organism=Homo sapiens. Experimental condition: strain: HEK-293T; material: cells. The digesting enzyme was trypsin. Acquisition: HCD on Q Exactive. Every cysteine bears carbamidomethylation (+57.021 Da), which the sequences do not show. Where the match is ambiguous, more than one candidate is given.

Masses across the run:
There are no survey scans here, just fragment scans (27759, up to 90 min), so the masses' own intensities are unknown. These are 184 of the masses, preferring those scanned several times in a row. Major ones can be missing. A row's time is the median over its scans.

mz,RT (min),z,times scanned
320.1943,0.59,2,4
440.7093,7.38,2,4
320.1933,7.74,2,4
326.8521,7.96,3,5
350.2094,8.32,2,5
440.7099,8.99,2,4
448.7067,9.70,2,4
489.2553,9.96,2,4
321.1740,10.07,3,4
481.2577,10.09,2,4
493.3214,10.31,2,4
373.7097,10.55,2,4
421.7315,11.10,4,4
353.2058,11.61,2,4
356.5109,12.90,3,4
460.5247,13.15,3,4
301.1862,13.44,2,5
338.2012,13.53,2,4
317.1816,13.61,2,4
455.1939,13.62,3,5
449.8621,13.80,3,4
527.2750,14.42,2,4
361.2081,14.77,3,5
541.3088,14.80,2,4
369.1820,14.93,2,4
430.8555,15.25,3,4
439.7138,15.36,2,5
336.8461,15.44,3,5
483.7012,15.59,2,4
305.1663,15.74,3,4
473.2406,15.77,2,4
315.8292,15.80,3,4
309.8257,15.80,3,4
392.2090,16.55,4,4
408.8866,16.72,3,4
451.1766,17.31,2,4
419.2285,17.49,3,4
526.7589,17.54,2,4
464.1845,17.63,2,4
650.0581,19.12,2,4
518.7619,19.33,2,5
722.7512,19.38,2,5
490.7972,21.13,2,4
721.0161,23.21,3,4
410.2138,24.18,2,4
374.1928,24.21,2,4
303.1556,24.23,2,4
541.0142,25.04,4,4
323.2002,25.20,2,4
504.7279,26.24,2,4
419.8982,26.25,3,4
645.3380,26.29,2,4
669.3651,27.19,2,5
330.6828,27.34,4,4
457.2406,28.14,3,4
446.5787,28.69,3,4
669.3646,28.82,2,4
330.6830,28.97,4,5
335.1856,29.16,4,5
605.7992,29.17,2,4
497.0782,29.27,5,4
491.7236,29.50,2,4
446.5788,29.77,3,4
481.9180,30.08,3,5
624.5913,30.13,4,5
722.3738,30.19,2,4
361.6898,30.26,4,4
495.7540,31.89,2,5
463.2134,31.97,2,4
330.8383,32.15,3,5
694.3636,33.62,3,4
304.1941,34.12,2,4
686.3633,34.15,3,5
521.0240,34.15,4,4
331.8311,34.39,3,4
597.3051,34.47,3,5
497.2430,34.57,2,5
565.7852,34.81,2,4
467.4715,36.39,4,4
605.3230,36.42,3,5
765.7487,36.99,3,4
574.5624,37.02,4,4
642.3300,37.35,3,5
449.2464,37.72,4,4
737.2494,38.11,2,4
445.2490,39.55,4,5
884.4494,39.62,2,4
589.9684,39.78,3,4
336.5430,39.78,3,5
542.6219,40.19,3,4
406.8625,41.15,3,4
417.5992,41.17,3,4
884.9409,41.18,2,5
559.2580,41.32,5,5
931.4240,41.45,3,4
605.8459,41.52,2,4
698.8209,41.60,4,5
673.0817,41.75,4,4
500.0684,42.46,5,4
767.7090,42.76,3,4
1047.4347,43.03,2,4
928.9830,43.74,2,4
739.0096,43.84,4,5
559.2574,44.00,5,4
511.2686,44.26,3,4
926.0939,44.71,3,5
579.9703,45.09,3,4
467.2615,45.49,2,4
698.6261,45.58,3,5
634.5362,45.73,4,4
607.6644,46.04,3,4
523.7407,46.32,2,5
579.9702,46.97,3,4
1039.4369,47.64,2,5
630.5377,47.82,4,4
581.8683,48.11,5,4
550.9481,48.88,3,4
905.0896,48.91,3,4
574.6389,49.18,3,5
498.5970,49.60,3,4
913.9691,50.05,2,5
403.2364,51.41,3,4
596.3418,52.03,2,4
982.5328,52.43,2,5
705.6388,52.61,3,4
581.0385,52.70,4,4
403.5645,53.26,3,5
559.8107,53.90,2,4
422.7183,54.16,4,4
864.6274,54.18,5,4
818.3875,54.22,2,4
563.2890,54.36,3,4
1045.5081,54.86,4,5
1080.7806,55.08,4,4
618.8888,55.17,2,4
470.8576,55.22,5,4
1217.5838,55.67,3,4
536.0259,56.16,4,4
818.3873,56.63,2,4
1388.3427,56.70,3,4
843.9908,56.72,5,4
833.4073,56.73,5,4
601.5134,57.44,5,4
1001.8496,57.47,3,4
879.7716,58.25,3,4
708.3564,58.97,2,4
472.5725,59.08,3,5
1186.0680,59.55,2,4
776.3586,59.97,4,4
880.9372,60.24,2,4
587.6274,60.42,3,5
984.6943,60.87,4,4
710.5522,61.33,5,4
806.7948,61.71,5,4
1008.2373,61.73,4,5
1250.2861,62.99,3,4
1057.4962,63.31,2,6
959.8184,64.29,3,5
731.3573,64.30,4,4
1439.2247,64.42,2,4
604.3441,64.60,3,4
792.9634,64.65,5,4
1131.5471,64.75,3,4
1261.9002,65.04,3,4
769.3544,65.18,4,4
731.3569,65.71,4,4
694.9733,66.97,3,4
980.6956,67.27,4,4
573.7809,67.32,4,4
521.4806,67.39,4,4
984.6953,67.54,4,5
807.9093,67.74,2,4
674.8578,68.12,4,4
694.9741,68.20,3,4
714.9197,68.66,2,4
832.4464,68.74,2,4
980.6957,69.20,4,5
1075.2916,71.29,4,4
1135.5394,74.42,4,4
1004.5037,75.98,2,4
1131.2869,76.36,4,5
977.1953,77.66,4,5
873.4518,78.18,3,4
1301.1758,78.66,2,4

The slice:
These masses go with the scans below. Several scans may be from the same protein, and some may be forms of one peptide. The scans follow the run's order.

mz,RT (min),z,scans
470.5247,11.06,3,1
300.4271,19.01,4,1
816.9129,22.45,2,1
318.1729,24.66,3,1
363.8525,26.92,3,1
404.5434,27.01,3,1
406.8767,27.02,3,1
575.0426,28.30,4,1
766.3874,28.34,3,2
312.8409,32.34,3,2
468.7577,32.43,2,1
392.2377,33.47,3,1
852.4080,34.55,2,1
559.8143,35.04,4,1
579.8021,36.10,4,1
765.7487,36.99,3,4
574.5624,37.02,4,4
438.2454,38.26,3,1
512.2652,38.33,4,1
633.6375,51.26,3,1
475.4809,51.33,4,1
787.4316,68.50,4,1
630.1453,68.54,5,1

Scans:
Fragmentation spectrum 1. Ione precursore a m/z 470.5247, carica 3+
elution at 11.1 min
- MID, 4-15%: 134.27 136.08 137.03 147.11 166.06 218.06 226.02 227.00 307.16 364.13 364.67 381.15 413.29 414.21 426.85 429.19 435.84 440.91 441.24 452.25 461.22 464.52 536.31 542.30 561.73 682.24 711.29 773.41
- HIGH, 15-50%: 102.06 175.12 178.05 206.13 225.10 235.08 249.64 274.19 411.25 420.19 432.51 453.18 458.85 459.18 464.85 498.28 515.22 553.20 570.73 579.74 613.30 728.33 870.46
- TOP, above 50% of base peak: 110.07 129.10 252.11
Interpreted peaks:
Imm-E	102.06
Imm-H	110.07
y1	175.12
y3++	206.13
int. SH	225.10
b2-NH3	235.08
y4++	249.64
b2	252.11
y2	274.19
y5++	307.16
b3-NH3	364.13
y6++	364.67
b3	381.15
y3	411.25
y7-H2O++	420.19
y7++	429.19
y11+++	432.51
precursor-H2O+++	464.52
precursor-NH3+++	464.85
y4	498.28
y9++	515.22
b5	553.20
y10-H2O++	570.73
y10++	579.74
y5	613.30
b6	682.24
y6	728.33
Proposed peptide: NHEGDEDDSHVR
Chance of being right: 90%
From: E3 ubiquitin-protein ligase CHIP (STUB1, Q9UNE7)

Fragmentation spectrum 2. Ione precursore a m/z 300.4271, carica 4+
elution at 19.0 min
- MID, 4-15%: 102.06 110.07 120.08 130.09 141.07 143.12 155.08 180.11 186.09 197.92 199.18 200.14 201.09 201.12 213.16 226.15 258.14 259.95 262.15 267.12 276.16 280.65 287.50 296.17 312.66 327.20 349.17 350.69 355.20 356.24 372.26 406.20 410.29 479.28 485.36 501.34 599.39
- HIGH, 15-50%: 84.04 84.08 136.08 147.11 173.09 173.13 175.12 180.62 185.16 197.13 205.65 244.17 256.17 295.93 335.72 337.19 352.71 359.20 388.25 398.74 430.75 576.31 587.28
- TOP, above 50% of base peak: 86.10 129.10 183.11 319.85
Interpreted peaks:
Imm-E-H2O	84.04
Imm-K-NH3	84.08
Imm-L/I	86.10
Imm-E	102.06
y1	175.12
y3++	180.62
y8+++	287.50
precursor-H2O++++	295.93
precursor-NH3++++	296.17
y9+++	319.85
y6++	352.71
y8++	430.75
y9++	479.28
y5	576.31
Proposed peptide: QLPGVKSEGKR
Chance of being right: 95%
From: Poly [ADP-ribose] polymerase 1 (PARP1, P09874)

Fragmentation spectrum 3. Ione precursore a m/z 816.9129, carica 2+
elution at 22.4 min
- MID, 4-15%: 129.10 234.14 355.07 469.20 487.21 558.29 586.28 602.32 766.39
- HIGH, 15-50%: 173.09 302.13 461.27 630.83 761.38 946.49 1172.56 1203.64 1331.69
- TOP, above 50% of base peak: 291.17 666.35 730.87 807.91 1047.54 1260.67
Interpreted peaks:
y1-H2O	129.10
b2	173.09
y2	234.14
y3	291.17
b3	302.13
y5	461.27
b6-H2O	469.20
b6	487.21
y6-H2O	558.29
b7	586.28
y13++	602.32
y14++	630.83
y15++	666.35
y16++	730.87
y8	761.38
y17++	766.39
precursor-H2O++	807.91
y10	946.49
y11	1047.54
b13	1172.56
y13	1203.64
y14	1260.67
y15	1331.69
Proposed peptide: TAEAGGVTGKGQDGIGSK
Chance of being right: 99%
From: Poly [ADP-ribose] polymerase 1 (PARP1, P09874)

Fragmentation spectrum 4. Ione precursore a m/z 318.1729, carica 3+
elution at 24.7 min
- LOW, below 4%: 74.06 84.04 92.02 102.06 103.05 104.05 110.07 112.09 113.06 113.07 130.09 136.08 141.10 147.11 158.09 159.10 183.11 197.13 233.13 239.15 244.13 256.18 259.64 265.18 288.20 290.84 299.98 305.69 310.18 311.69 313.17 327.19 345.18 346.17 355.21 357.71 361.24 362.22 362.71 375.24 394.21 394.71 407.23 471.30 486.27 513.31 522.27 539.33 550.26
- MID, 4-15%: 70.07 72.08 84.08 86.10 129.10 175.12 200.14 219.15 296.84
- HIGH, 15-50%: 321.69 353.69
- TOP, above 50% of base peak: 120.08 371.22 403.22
Interpreted peaks:
Imm-V	72.08
Imm-L/I	86.10
Imm-M	104.05
Imm-R-NH3	112.09
Imm-F	120.08
y1-NH3	158.09
y1	175.12
a2	219.15
int. VR	256.18
b4++	259.64
y2	288.20
precursor-CH4SO+++	296.84
y5-CH4SO++	321.69
y5-NH3++	345.18
y5++	353.69
y6-CH4SO++	371.22
y6-H2O++	394.21
y6-NH3++	394.71
y6++	403.22
y4-CH4SO	486.27
y4	550.26
Proposed peptide: FVRDM(+15.99)IR
Chance of being right: 99%
From: Large ribosomal subunit protein eL36 (RPL36, Q9Y3U8)

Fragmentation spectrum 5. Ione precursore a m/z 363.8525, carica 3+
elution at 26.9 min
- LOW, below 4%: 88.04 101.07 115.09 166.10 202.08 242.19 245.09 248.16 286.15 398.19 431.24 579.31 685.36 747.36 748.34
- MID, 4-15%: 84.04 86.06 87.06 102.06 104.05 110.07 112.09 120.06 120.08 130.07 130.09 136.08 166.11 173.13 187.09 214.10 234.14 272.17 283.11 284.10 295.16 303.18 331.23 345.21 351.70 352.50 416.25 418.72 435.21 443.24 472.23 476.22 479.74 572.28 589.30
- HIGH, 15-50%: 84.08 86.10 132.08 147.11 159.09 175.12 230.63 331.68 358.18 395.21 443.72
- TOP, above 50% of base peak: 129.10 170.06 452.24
Interpreted peaks:
Imm-E-H2O	84.04
Imm-L/I	86.10
Imm-N	87.06
Imm-E	102.06
Imm-R-NH3	112.09
Imm-W	159.09
y2++	166.11
y1	175.12
int. NS	202.08
y3++	230.63
b2-NH3	284.10
y4-H2O++	286.15
y4++	295.16
y5++	351.70
precursor-NH3+++	358.18
y6++	395.21
y3-NH3	443.24
y7-NH3++	443.72
y7++	452.24
y4-NH3	572.28
y4	589.30
y5-NH3	685.36
Proposed peptide: WNSIEERR
Chance of being right: 99%
From: E3 ubiquitin-protein ligase CHIP (STUB1, Q9UNE7)

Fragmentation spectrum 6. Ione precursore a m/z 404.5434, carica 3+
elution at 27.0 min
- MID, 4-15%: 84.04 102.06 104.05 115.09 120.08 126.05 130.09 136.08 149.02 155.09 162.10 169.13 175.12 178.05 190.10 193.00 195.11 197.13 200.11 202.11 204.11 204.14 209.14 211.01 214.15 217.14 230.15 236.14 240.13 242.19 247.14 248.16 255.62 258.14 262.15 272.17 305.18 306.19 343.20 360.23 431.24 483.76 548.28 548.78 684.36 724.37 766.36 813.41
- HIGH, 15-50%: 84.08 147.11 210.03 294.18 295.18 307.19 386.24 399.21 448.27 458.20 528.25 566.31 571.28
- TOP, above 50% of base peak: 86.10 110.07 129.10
Interpreted peaks:
Imm-E-H2O	84.04
Imm-L/I	86.10
Imm-E	102.06
Imm-H	110.07
y1	175.12
y3++	200.11
y4-H2O++	255.62
y2	262.15
y3	399.21
b4	458.20
y4	528.25
b5	571.28
b6	684.36
b7	813.41
Proposed peptide: DRADLLEHSR
Chance of being right: 99%
From: Zinc finger protein 64 (ZFP64, Q9NTW7)

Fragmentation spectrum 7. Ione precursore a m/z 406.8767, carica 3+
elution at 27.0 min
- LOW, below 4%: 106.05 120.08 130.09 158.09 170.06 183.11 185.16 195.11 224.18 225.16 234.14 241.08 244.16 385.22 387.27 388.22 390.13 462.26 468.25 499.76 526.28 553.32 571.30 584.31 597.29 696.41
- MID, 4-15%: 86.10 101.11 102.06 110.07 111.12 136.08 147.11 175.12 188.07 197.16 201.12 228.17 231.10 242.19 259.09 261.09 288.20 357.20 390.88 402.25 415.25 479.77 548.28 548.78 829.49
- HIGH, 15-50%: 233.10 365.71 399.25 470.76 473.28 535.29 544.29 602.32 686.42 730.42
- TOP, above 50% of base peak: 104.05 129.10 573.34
Interpreted peaks:
Imm-L/I	86.10
Imm-K	101.11
Imm-E	102.06
Imm-M	104.05
y1-NH3	158.09
y1	175.12
int. VK	228.17
int. EE-CO	231.10
a2	233.10
int. EE-H2O	241.08
int. EE	259.09
b2	261.09
y2	288.20
y6-NH3++	357.20
y6++	365.71
y3-NH3	385.22
b3	390.13
y3	402.25
y7++	415.25
y8-H2O++	470.76
y4	473.28
y8++	479.77
y9-H2O++	535.29
y9++	544.29
y5-H2O	584.31
y5	602.32
y6	730.42
y7	829.49
Proposed peptide: MEEVKEANIR
Chance of being right: 99%
From: Poly [ADP-ribose] polymerase 1 (PARP1, P09874)

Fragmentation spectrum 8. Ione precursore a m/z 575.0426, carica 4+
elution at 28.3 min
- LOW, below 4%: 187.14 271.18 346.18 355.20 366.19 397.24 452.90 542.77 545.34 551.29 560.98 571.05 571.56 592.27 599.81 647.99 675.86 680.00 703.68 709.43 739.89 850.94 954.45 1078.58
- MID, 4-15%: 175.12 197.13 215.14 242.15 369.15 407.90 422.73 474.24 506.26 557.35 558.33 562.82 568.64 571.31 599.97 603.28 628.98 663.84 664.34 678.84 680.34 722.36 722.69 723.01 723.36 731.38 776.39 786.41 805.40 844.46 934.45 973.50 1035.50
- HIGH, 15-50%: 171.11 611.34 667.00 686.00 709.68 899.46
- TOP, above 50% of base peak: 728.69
Interpreted peaks:
b2	171.11
y1	175.12
b3	242.15
y3	346.18
int. PEK	355.20
y6++	366.19
y7++	422.73
y12+++	452.90
y4	474.24
y9-NH3++	542.77
y9++	551.29
y16+++	599.97
y5	603.28
y17+++	628.98
y18+++	647.99
y19+++	667.00
y12++	678.84
y20+++	686.00
y21+++	709.68
y13++	722.36
y22+++	728.69
y6	731.38
y14++	786.41
y7	844.46
y15++	850.94
y16++	899.46
y8	973.50
Proposed peptide: LGAGGGSPEKSPSAQELKEQGNR
Chance of being right: 99%
From: E3 ubiquitin-protein ligase CHIP (STUB1, Q9UNE7)

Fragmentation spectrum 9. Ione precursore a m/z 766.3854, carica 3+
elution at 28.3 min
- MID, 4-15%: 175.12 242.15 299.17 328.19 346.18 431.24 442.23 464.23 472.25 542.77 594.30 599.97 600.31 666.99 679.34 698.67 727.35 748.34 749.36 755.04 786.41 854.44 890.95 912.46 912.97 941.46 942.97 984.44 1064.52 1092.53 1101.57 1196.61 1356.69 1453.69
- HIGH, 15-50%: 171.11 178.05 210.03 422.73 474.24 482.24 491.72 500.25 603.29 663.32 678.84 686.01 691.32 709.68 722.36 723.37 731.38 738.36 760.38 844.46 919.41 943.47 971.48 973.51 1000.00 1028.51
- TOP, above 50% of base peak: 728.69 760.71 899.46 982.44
The same neutral mass as scan 8, in a different charge state and at about the same time. Recurring here: scan 8's y8, y12++, y13++, y14++, y16++, y20+++, y21+++ and y22+++.
Interpreted peaks:
b2	171.11
y1	175.12
b3	242.15
b4	299.17
y3	346.18
y7++	422.73
int. SPEK	442.23
a7	472.25
y4	474.24
b7-H2O	482.24
b7	500.25
y9-NH3++	542.77
y5	603.29
y12++	678.84
y20+++	686.01
y21+++	709.68
y13++	722.36
b16++	727.35
y22+++	728.69
y6	731.38
precursor-H2O+++	760.38
precursor-NH3+++	760.71
y14++	786.41
y7	844.46
b10	854.44
y16-NH3++	890.95
y16++	899.46
b19++	912.46
b11	941.46
y17++	942.97
y17++ 13C	943.47
y18++	971.48
y8	973.51
y19++	1000.00
y20++	1028.51
y22++	1092.53
y9	1101.57
b14	1196.61
y12	1356.69
b16	1453.69
Proposed peptide: LGAGGGSPEKSPSAQELKEQGNR
Chance of being right: 99%
From: E3 ubiquitin-protein ligase CHIP (STUB1, Q9UNE7)

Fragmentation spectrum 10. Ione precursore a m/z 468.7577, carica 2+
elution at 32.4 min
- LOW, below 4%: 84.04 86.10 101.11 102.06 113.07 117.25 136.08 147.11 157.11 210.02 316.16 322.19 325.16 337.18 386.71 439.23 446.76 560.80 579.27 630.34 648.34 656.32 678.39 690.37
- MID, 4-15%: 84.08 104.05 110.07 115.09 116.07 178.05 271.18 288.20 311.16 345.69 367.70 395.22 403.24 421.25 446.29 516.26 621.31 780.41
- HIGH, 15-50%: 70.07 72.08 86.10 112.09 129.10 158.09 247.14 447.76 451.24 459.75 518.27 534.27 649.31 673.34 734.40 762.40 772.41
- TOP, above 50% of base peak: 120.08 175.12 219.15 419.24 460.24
Against scan 4, the neutral mass is about 16.00 Da lighter. The peaks in common include scan 4's y1 and y2. Shifted by that mass, divided by the ion's charge: scan 4's y4 to 534.27, y5++ to 345.69, y6++ to 395.22.
Interpreted peaks:
Imm-V	72.08
Imm-L/I	86.10
Imm-M	104.05
Imm-R-NH3	112.09
Imm-F	120.08
y1-H2O	157.11
y1-NH3	158.09
y1	175.12
a2	219.15
b2	247.14
y2-NH3	271.18
y2	288.20
b5++	325.16
y5-NH3++	337.18
y5++	345.69
y6-NH3++	386.71
y6++	395.22
b3	403.24
y3	419.24
precursor-H2O++	459.75
precursor-NH3++	460.24
y4-H2O	516.26
b4	518.27
y4	534.27
a5	621.31
b5	649.31
y5-NH3	673.34
y5	690.37
a6	734.40
b6	762.40
y6-NH3	772.41
Proposed peptide: FVRDMIR
Chance of being right: 99%
From: Large ribosomal subunit protein eL36 (RPL36, Q9Y3U8)

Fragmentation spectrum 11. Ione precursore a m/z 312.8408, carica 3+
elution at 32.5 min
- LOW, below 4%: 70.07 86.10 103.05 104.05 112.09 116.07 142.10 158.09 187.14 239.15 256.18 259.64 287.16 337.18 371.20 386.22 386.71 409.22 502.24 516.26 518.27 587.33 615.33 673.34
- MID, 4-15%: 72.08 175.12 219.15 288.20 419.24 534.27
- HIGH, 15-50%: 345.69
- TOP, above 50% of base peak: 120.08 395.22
Same neutral mass as scan 10, at another charge and at about the same time. Recurring here: that scan's b4, y1, y2, y3, y4, y5++ and y6++.
Interpreted peaks:
Imm-V	72.08
Imm-L/I	86.10
Imm-M	104.05
Imm-R-NH3	112.09
Imm-F	120.08
y1-NH3	158.09
y1	175.12
a2	219.15
int. VR	256.18
b4++	259.64
y2	288.20
y5-NH3++	337.18
y5++	345.69
int. VRD	371.20
b3-NH3	386.22
y6-NH3++	386.71
y6++	395.22
y3	419.24
int. VRDM	502.24
y4-H2O	516.26
b4	518.27
y4	534.27
y5-NH3	673.34
Proposed peptide: FVRDMIR
Chance of being right: 99%
From: Large ribosomal subunit protein eL36 (RPL36, Q9Y3U8)

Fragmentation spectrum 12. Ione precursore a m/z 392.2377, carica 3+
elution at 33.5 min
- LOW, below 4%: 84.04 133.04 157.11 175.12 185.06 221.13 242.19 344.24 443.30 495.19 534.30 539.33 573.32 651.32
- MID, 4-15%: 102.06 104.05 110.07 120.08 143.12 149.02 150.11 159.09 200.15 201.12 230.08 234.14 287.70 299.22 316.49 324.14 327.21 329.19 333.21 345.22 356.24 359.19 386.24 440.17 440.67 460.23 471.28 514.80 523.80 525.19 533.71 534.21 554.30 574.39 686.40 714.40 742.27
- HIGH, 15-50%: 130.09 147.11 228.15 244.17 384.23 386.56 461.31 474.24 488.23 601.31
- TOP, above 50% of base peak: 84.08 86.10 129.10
Interpreted peaks:
Imm-E-H2O	84.04
Imm-K-NH3	84.08
Imm-L/I	86.10
Imm-E	102.06
Imm-M	104.05
y1-H2O	129.10
y1-NH3	130.09
y1	147.11
a2	200.15
b2	228.15
y2	234.14
int. LK	242.19
y5++	287.70
y3	333.21
y6++	344.24
b3	359.19
precursor-H2O+++	386.24
precursor-NH3+++	386.56
y4-H2O	443.30
a4	460.23
y4	461.31
b8++	471.28
b4	488.23
b9++	514.80
a5	573.32
y5	574.39
b5	601.31
a6	686.40
b6	714.40
Proposed peptide: RAMELLKVSK
Chance of being right: 99%
From: Large ribosomal subunit protein eL36 (RPL36, Q9Y3U8)

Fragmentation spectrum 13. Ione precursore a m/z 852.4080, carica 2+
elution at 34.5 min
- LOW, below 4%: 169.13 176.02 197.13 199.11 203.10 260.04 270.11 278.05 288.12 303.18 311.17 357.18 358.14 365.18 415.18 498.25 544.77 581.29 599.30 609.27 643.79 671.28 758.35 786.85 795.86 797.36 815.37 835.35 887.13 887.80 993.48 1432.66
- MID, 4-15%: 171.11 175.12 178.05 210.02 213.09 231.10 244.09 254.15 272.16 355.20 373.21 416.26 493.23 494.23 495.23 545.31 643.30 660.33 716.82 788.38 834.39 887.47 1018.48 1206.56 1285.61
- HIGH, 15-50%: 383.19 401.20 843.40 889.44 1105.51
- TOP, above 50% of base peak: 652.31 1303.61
Interpreted peaks:
b2	171.11
y1	175.12
int. PT	199.11
int. TE-CO	203.10
int. TE-H2O	213.09
int. TE	231.10
int. QD	244.09
b3-H2O	254.15
int. GTE-H2O	270.11
b3	272.16
int. GTE	288.12
y2	303.18
a4	373.21
b4-H2O	383.19
b4	401.20
int. EPTS	415.18
y3	416.26
b5	498.25
y4	545.31
b6-H2O	581.29
b6	599.30
y5-NH3	643.30
y11-NH3++	643.79
y11++	652.31
y5	660.33
y12++	716.82
y13-H2O++	758.35
y14-H2O++	786.85
y6	788.38
y14++	795.86
b8-H2O	797.36
b8	815.37
precursor-H2O++	843.40
y7	889.44
y8	1018.48
y9	1105.51
y10	1206.56
y11-H2O	1285.61
y11	1303.61
y12	1432.66
Proposed peptide: LGTEPTSETQDELQR
Chance of being right: 99%
From: Nuclear valosin-containing protein-like (NVL, O15381)

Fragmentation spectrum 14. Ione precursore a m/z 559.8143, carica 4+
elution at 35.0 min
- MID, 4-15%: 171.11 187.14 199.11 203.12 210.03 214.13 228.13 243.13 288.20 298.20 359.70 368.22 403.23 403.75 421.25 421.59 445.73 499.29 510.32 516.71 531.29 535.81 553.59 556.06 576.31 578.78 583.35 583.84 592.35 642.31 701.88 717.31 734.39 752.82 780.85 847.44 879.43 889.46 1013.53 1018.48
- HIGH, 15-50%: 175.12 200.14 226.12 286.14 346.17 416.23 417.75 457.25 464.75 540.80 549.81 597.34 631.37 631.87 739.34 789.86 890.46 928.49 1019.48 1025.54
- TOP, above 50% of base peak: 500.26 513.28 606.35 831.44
Interpreted peaks:
y2-H2O	200.14
b2	214.13
int. PQ	226.12
int. QV	228.13
b7-NH3++	359.70
b7++	368.22
y7++	416.23
b8++	417.75
y8++	464.75
b9++	499.29
b5	510.32
y9++	513.28
b10-H2O++	540.80
b10++	549.81
y15+++	576.31
b11-H2O++	597.34
b11++	606.35
y12++	701.88
y6	734.39
y7	831.44
y8	928.49
y9	1025.54
Proposed peptide: GRPKAPQVYTIPPPKEQMAK
Chance of being right: 99%

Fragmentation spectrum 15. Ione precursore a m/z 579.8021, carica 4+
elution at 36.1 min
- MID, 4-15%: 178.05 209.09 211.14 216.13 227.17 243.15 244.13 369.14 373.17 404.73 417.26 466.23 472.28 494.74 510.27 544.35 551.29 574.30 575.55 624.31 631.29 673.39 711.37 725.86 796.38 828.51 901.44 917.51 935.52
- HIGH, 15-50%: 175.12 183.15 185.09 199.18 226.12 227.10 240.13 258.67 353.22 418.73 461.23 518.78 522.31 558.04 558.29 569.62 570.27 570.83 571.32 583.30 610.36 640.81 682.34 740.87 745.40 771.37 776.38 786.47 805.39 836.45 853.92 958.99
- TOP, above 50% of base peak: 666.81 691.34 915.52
Interpreted peaks:
y1	175.12
int. PL-CO	183.15
b2	185.09
int. PE-H2O	209.09
int. PL	211.14
int. SK	216.13
int. PE	227.10
b5-H2O++	240.13
int. KN	243.15
a3	244.13
y4++	258.67
y3	417.26
b8++	418.73
y11+++	461.23
b10-NH3++	510.27
b10++	518.78
y19++++	558.04
y19++++ 13C	558.29
y14+++	569.62
y9-H2O++	574.30
precursor-NH3++++	575.55
y9++	583.30
b6	610.36
b12++	640.81
y11++	691.34
y18+++	711.37
y12++	740.87
y6	745.40
y13-H2O++	796.38
y13++	805.39
b8	836.45
y14++	853.92
b9-H2O	917.51
b9	935.52
y16++	958.99
Proposed peptide: SPSKPLPEVTDEYKNDVKNR
Chance of being right: 99%
From: Lupus La protein (SSB, P05455)

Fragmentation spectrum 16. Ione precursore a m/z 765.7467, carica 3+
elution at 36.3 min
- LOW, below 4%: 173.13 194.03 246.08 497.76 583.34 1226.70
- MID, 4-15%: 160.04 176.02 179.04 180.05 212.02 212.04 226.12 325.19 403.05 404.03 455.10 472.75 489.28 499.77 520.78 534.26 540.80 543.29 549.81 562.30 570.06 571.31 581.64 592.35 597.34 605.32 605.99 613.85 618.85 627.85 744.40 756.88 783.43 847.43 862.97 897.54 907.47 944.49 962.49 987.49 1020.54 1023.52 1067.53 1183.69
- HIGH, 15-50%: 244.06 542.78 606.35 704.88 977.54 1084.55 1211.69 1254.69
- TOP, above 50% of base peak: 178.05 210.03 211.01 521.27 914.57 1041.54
Interpreted peaks:
int. PQV	325.19
y8++	472.75
y9-CH4SO++	489.28
b9++	520.78
y9++	521.27
b10-H2O++	562.30
b10++	571.31
b11-H2O++	618.85
b11++	627.85
y7-CH4SO	783.43
y7	847.43
y16++	907.47
y8	944.49
y9-CH4SO	977.54
y9	1041.54
a11	1226.70
b11	1254.69
Proposed peptide: GRPK(+43.01)APQVYTIPPPKEQM(+15.99)AK
Chance of being right: 25%

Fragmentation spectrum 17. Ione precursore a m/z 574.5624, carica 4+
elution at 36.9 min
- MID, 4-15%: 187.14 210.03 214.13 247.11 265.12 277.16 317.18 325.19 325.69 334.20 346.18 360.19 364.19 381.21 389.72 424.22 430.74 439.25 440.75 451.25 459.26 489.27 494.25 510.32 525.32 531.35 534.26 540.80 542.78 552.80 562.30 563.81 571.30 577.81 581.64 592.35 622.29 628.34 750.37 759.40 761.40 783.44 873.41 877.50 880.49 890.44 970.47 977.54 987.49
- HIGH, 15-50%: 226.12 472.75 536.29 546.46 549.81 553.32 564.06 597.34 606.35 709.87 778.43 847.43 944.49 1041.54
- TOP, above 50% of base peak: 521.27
Interpreted peaks:
b2	214.13
int. PQ	226.12
int. YT-H2O	247.11
int. YT	265.12
b5++	277.16
b6-NH3++	317.18
int. PQV	325.19
b6++	325.69
int. VYT-H2O	346.18
int. VYT	364.19
b10+++	381.21
b7++	389.72
y7++	424.22
b8-NH3++	430.74
b8++	439.25
y8-CH4SO++	440.75
y8++	472.75
y9-CH4SO++	489.27
y9++	521.27
a5	525.32
b5-NH3	536.29
b5	553.32
b10-H2O++	562.30
b10++	571.30
y10++	577.81
y15+++	581.64
y5	622.29
y11++	628.34
y12++	709.87
y6	750.37
y13++	759.40
b7-NH3	761.40
b7	778.43
y7-CH4SO	783.44
y7	847.43
b8	877.50
y8-CH4SO	880.49
y8	944.49
y9-CH4SO	977.54
y9	1041.54
Proposed peptide: GRPK(+43.01)APQVYTIPPPKEQM(+15.99)AK
Chance of being right: 85%

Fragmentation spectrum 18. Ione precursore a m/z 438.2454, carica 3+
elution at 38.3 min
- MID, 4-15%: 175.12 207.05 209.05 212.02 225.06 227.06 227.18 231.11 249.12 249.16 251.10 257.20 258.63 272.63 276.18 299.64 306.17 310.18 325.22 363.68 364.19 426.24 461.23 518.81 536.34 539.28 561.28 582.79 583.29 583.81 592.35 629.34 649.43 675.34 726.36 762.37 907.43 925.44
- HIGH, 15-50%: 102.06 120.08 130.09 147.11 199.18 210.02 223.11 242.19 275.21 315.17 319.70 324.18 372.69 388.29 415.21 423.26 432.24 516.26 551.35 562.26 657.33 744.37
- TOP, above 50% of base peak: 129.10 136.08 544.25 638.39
Interpreted peaks:
a1	102.06
Imm-F	120.08
y1-H2O	129.10
y1-NH3	130.09
Imm-Y	136.08
y1	147.11
int. SY-CO	223.11
int. LK	242.19
a2	249.12
int. SY	251.10
y2-H2O	257.20
b4-H2O++	272.63
y2	275.21
y4++	276.18
y5++	319.70
int. ISY	364.19
b6-H2O++	372.69
y3	388.29
b3-H2O	415.21
precursor-H2O+++	432.24
y8++	518.81
b4-H2O	544.25
y4	551.35
b4	562.26
b9++	583.81
y9++	592.35
y5	638.39
b5-H2O	657.33
b5	675.34
b6-H2O	744.37
b6	762.37
b7-H2O	907.43
b7	925.44
Proposed peptide: EFREISYLKK
Chance of being right: 99%
From: Poly [ADP-ribose] polymerase 1 (PARP1, P09874)

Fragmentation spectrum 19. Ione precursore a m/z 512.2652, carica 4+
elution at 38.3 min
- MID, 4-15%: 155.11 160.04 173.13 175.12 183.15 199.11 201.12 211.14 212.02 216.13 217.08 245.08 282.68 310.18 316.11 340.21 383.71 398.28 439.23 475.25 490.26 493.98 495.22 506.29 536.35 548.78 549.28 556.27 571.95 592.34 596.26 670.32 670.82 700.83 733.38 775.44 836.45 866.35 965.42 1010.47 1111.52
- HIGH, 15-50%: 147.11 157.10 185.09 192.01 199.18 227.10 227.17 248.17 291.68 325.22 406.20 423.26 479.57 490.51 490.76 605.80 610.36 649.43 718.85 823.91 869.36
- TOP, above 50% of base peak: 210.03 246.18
Relative to scan 15, the neutral mass is about 270.15 Da lighter. Recurring here: scan 15's b2, b6 and b8. Shifted by that mass, divided by the ion's charge: that scan's y3 to 147.11 (y1 here), y6 to 475.25 (y4 here), y11++ to 556.27 (y9++ here), y12++ to 605.80 (y10++ here), y13++ to 670.32 (y11++ here).
Interpreted peaks:
y1	147.11
a2	157.10
b2	185.09
y2	246.18
y6++	383.71
y7-H2O++	439.23
y4	475.25
y12+++	479.57
y17++++	490.51
y17++++ 13C	490.76
y9++	556.27
b6-H2O	592.34
y10++	605.80
b6	610.36
y11++	670.32
y12++	718.85
y14++	823.91
b8	836.45
y8	1010.47
y9	1111.52
Proposed peptide: SPSKPLPEVTDEYKNDVK
Chance of being right: 99%
From: Lupus La protein (SSB, P05455)

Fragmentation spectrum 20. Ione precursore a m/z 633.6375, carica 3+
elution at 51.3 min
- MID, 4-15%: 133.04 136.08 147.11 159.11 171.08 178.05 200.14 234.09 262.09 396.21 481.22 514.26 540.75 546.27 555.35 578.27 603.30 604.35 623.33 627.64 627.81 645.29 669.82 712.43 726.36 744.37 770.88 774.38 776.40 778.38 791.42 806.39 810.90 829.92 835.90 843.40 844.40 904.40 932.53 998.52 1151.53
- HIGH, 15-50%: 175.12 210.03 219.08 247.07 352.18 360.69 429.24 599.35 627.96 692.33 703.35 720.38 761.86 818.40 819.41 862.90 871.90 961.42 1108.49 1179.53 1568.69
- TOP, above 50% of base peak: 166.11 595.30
Interpreted peaks:
Imm-C(cam)	133.04
Imm-Y	136.08
y2++	166.11
y1	175.12
a2	219.08
b2	247.07
y5-NH3++	352.18
y5++	360.69
y6++	396.21
b8++	481.22
int. PYER	546.27
y9++	578.27
y14+++	595.30
y4	623.33
precursor-H2O+++	627.64
y10++	627.81
precursor-NH3+++	627.96
y11++	692.33
y5-NH3	703.35
y5	720.38
b6-H2O	726.36
b6	744.37
y12-NH3++	761.86
y6-NH3	774.38
y6	791.42
y13-NH3++	818.40
b14++	862.90
b7	904.40
b8	961.42
b9	1108.49
a10	1151.53
b10	1179.53
b13	1568.69
Proposed peptide: DMIREVCGFAPYERR
Chance of being right: 99%
From: Large ribosomal subunit protein eL36 (RPL36, Q9Y3U8)

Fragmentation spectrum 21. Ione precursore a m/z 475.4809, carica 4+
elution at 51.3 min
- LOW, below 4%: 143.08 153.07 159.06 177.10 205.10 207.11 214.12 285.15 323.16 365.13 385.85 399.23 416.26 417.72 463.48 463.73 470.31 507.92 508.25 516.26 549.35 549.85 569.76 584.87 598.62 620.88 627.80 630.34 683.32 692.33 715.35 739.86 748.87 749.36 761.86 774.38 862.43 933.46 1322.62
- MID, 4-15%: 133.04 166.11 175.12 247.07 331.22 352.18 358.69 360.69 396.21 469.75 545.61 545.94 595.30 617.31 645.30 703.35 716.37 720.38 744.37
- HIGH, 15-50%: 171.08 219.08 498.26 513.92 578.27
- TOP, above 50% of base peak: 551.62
Same neutral mass as scan 20, at another charge and at about the same time. Shared peaks include scan 20's y2++, y5, y5++, y6++, y9++, y10++, y11++ and y14+++.
Interpreted peaks:
Imm-C(cam)	133.04
y2++	166.11
y1	175.12
int. GF-CO	177.10
int. GF	205.10
a2	219.08
b2	247.07
b5++	323.16
y2	331.22
y5-NH3++	352.18
y5++	360.69
int. CGF	365.13
y9+++	385.85
y6++	396.21
int. IRE	399.23
y7++	469.75
y8++	498.26
y12+++	513.92
b4	516.26
y13+++	551.62
y9-NH3++	569.76
y9++	578.27
y14+++	595.30
a5	617.31
y10++	627.80
b5	645.30
y11-H2O++	683.32
y11++	692.33
y5-NH3	703.35
a6	716.37
y5	720.38
b6	744.37
y12-NH3++	761.86
y6-NH3	774.38
Proposed peptide: DMIREVCGFAPYERR
Chance of being right: 99%
From: Large ribosomal subunit protein eL36 (RPL36, Q9Y3U8)

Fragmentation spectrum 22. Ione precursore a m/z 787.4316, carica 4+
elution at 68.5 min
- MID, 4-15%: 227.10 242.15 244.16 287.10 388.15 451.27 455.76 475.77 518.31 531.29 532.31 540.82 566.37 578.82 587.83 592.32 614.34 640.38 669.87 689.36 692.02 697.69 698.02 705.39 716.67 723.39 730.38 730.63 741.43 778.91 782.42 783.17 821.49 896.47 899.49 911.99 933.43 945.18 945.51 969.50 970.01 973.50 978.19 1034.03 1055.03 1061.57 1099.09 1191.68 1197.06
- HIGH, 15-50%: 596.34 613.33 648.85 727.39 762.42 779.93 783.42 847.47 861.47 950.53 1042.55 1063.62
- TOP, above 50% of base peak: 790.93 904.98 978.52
Interpreted peaks:
int. LQ	242.15
b4	451.27
y8++	455.76
b8++	475.77
b9++	532.31
b10-NH3++	587.83
y11++	592.32
b10++	596.34
y6	640.38
y12++	648.85
b11++	669.87
y13++	705.39
b12++	727.39
y14++	762.42
y15-NH3++	782.42
precursor-NH3++++	783.17
precursor-NH3++++ 13C	783.42
y15++	790.93
b7	821.49
y16++	847.47
y17-NH3++	896.47
y24+++	899.49
y17++	904.98
b8	950.53
y18-H2O++	969.50
y18-NH3++	970.01
y26+++	978.19
y18++	978.52
y19-NH3++	1034.03
y19++	1042.55
b19++	1061.57
b9	1063.62
y20++	1099.09
b10	1191.68
Proposed peptide: ITVHKELELQFDLGNLLASDRNPPTGLR
Chance of being right: 99%
From: Ribosome biogenesis regulatory protein homolog (RRS1, Q15050)

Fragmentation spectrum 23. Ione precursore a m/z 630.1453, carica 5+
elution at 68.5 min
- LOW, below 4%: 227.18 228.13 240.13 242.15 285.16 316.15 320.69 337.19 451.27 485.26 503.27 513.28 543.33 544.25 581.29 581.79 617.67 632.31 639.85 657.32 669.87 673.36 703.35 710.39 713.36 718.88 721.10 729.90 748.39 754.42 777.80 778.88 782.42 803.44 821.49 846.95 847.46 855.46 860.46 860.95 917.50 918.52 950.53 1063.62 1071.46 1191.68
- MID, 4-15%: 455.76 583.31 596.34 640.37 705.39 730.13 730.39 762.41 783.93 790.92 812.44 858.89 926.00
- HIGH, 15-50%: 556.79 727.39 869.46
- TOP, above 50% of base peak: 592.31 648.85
Same neutral mass as scan 22, at another charge and at about the same time. Recurring here: scan 22's y6, y8++, y11++, y12++, y13++, y14++, y15++ and y16++.
Interpreted peaks:
int. LL	227.18
int. NL	228.13
int. LQ	242.15
int. LGN	285.16
y6++	320.69
b4	451.27
y8++	455.76
b12+++	485.26
y9++	513.28
y5	543.33
y10++	556.79
y11-H2O++	583.31
y11++	592.31
b10++	596.34
b16+++	617.67
y12-H2O++	639.85
y6	640.37
y12++	648.85
b11++	669.87
y13++	705.39
b12-NH3++	718.88
b12++	727.39
y7	754.42
y14++	762.41
y15-NH3++	782.42
b13++	783.93
y15++	790.92
b14-H2O++	803.44
b14++	812.44
b7	821.49
y16++	847.46
b15-H2O++	860.46
b15-NH3++	860.95
b15++	869.46
b16++	926.00
b8	950.53
b9	1063.62
b10	1191.68
Proposed peptide: ITVHKELELQFDLGNLLASDRNPPTGLR
Chance of being right: 99%
From: Ribosome biogenesis regulatory protein homolog (RRS1, Q15050)

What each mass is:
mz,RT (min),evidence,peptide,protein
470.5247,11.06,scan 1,NHEGDEDDSHVR,STUB1
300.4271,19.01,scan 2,QLPGVKSEGKR,PARP1
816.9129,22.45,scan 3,TAEAGGVTGKGQDGIGSK,PARP1
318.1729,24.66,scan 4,FVRDM(+15.99)IR,RPL36
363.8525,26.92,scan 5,WNSIEERR,STUB1
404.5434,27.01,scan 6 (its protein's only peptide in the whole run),DRADLLEHSR,ZFP64 (rests on one peptide)
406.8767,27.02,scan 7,MEEVKEANIR,PARP1
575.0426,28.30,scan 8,LGAGGGSPEKSPSAQELKEQGNR,STUB1
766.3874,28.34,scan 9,LGAGGGSPEKSPSAQELKEQGNR,STUB1
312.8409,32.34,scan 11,FVRDMIR,RPL36
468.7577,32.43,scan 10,FVRDMIR,RPL36
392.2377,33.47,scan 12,RAMELLKVSK,RPL36
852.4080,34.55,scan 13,LGTEPTSETQDELQR,NVL
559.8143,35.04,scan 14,GRPKAPQVYTIPPPKEQMAK,-
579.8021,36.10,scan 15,SPSKPLPEVTDEYKNDVKNR,SSB
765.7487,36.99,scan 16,GRPK(+43.01)APQVYTIPPPKEQM(+15.99)AK (only a guess),-
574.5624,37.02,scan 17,GRPK(+43.01)APQVYTIPPPKEQM(+15.99)AK,-
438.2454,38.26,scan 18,EFREISYLKK,PARP1
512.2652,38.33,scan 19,SPSKPLPEVTDEYKNDVK,SSB
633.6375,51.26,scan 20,DMIREVCGFAPYERR,RPL36
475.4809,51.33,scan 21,DMIREVCGFAPYERR,RPL36
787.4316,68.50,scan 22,ITVHKELELQFDLGNLLASDRNPPTGLR,RRS1
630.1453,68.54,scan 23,ITVHKELELQFDLGNLLASDRNPPTGLR,RRS1

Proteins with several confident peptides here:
- Scans 1, 5, 8 and 9: 3 peptides of E3 ubiquitin-protein ligase CHIP (STUB1, Q9UNE7). These scans cover residues 13-35, 147-154 and 183-194 of its 303 residues.
- Scans 2, 3, 7 and 18: 4 peptides of Poly [ADP-ribose] polymerase 1 (PARP1, P09874). These scans cover residues 88-105, 198-208, 338-347 and 443-452 of its 1014 residues.
- Scans 4, 10, 11, 12, 20 and 21: 3 peptides of Large ribosomal subunit protein eL36 (RPL36, Q9Y3U8). These scans cover residues 39-65 of its 105 residues.
- Scans 15 and 19: 2 peptides of Lupus La protein (SSB, P05455). These scans cover residues 92-111 of its 408 residues.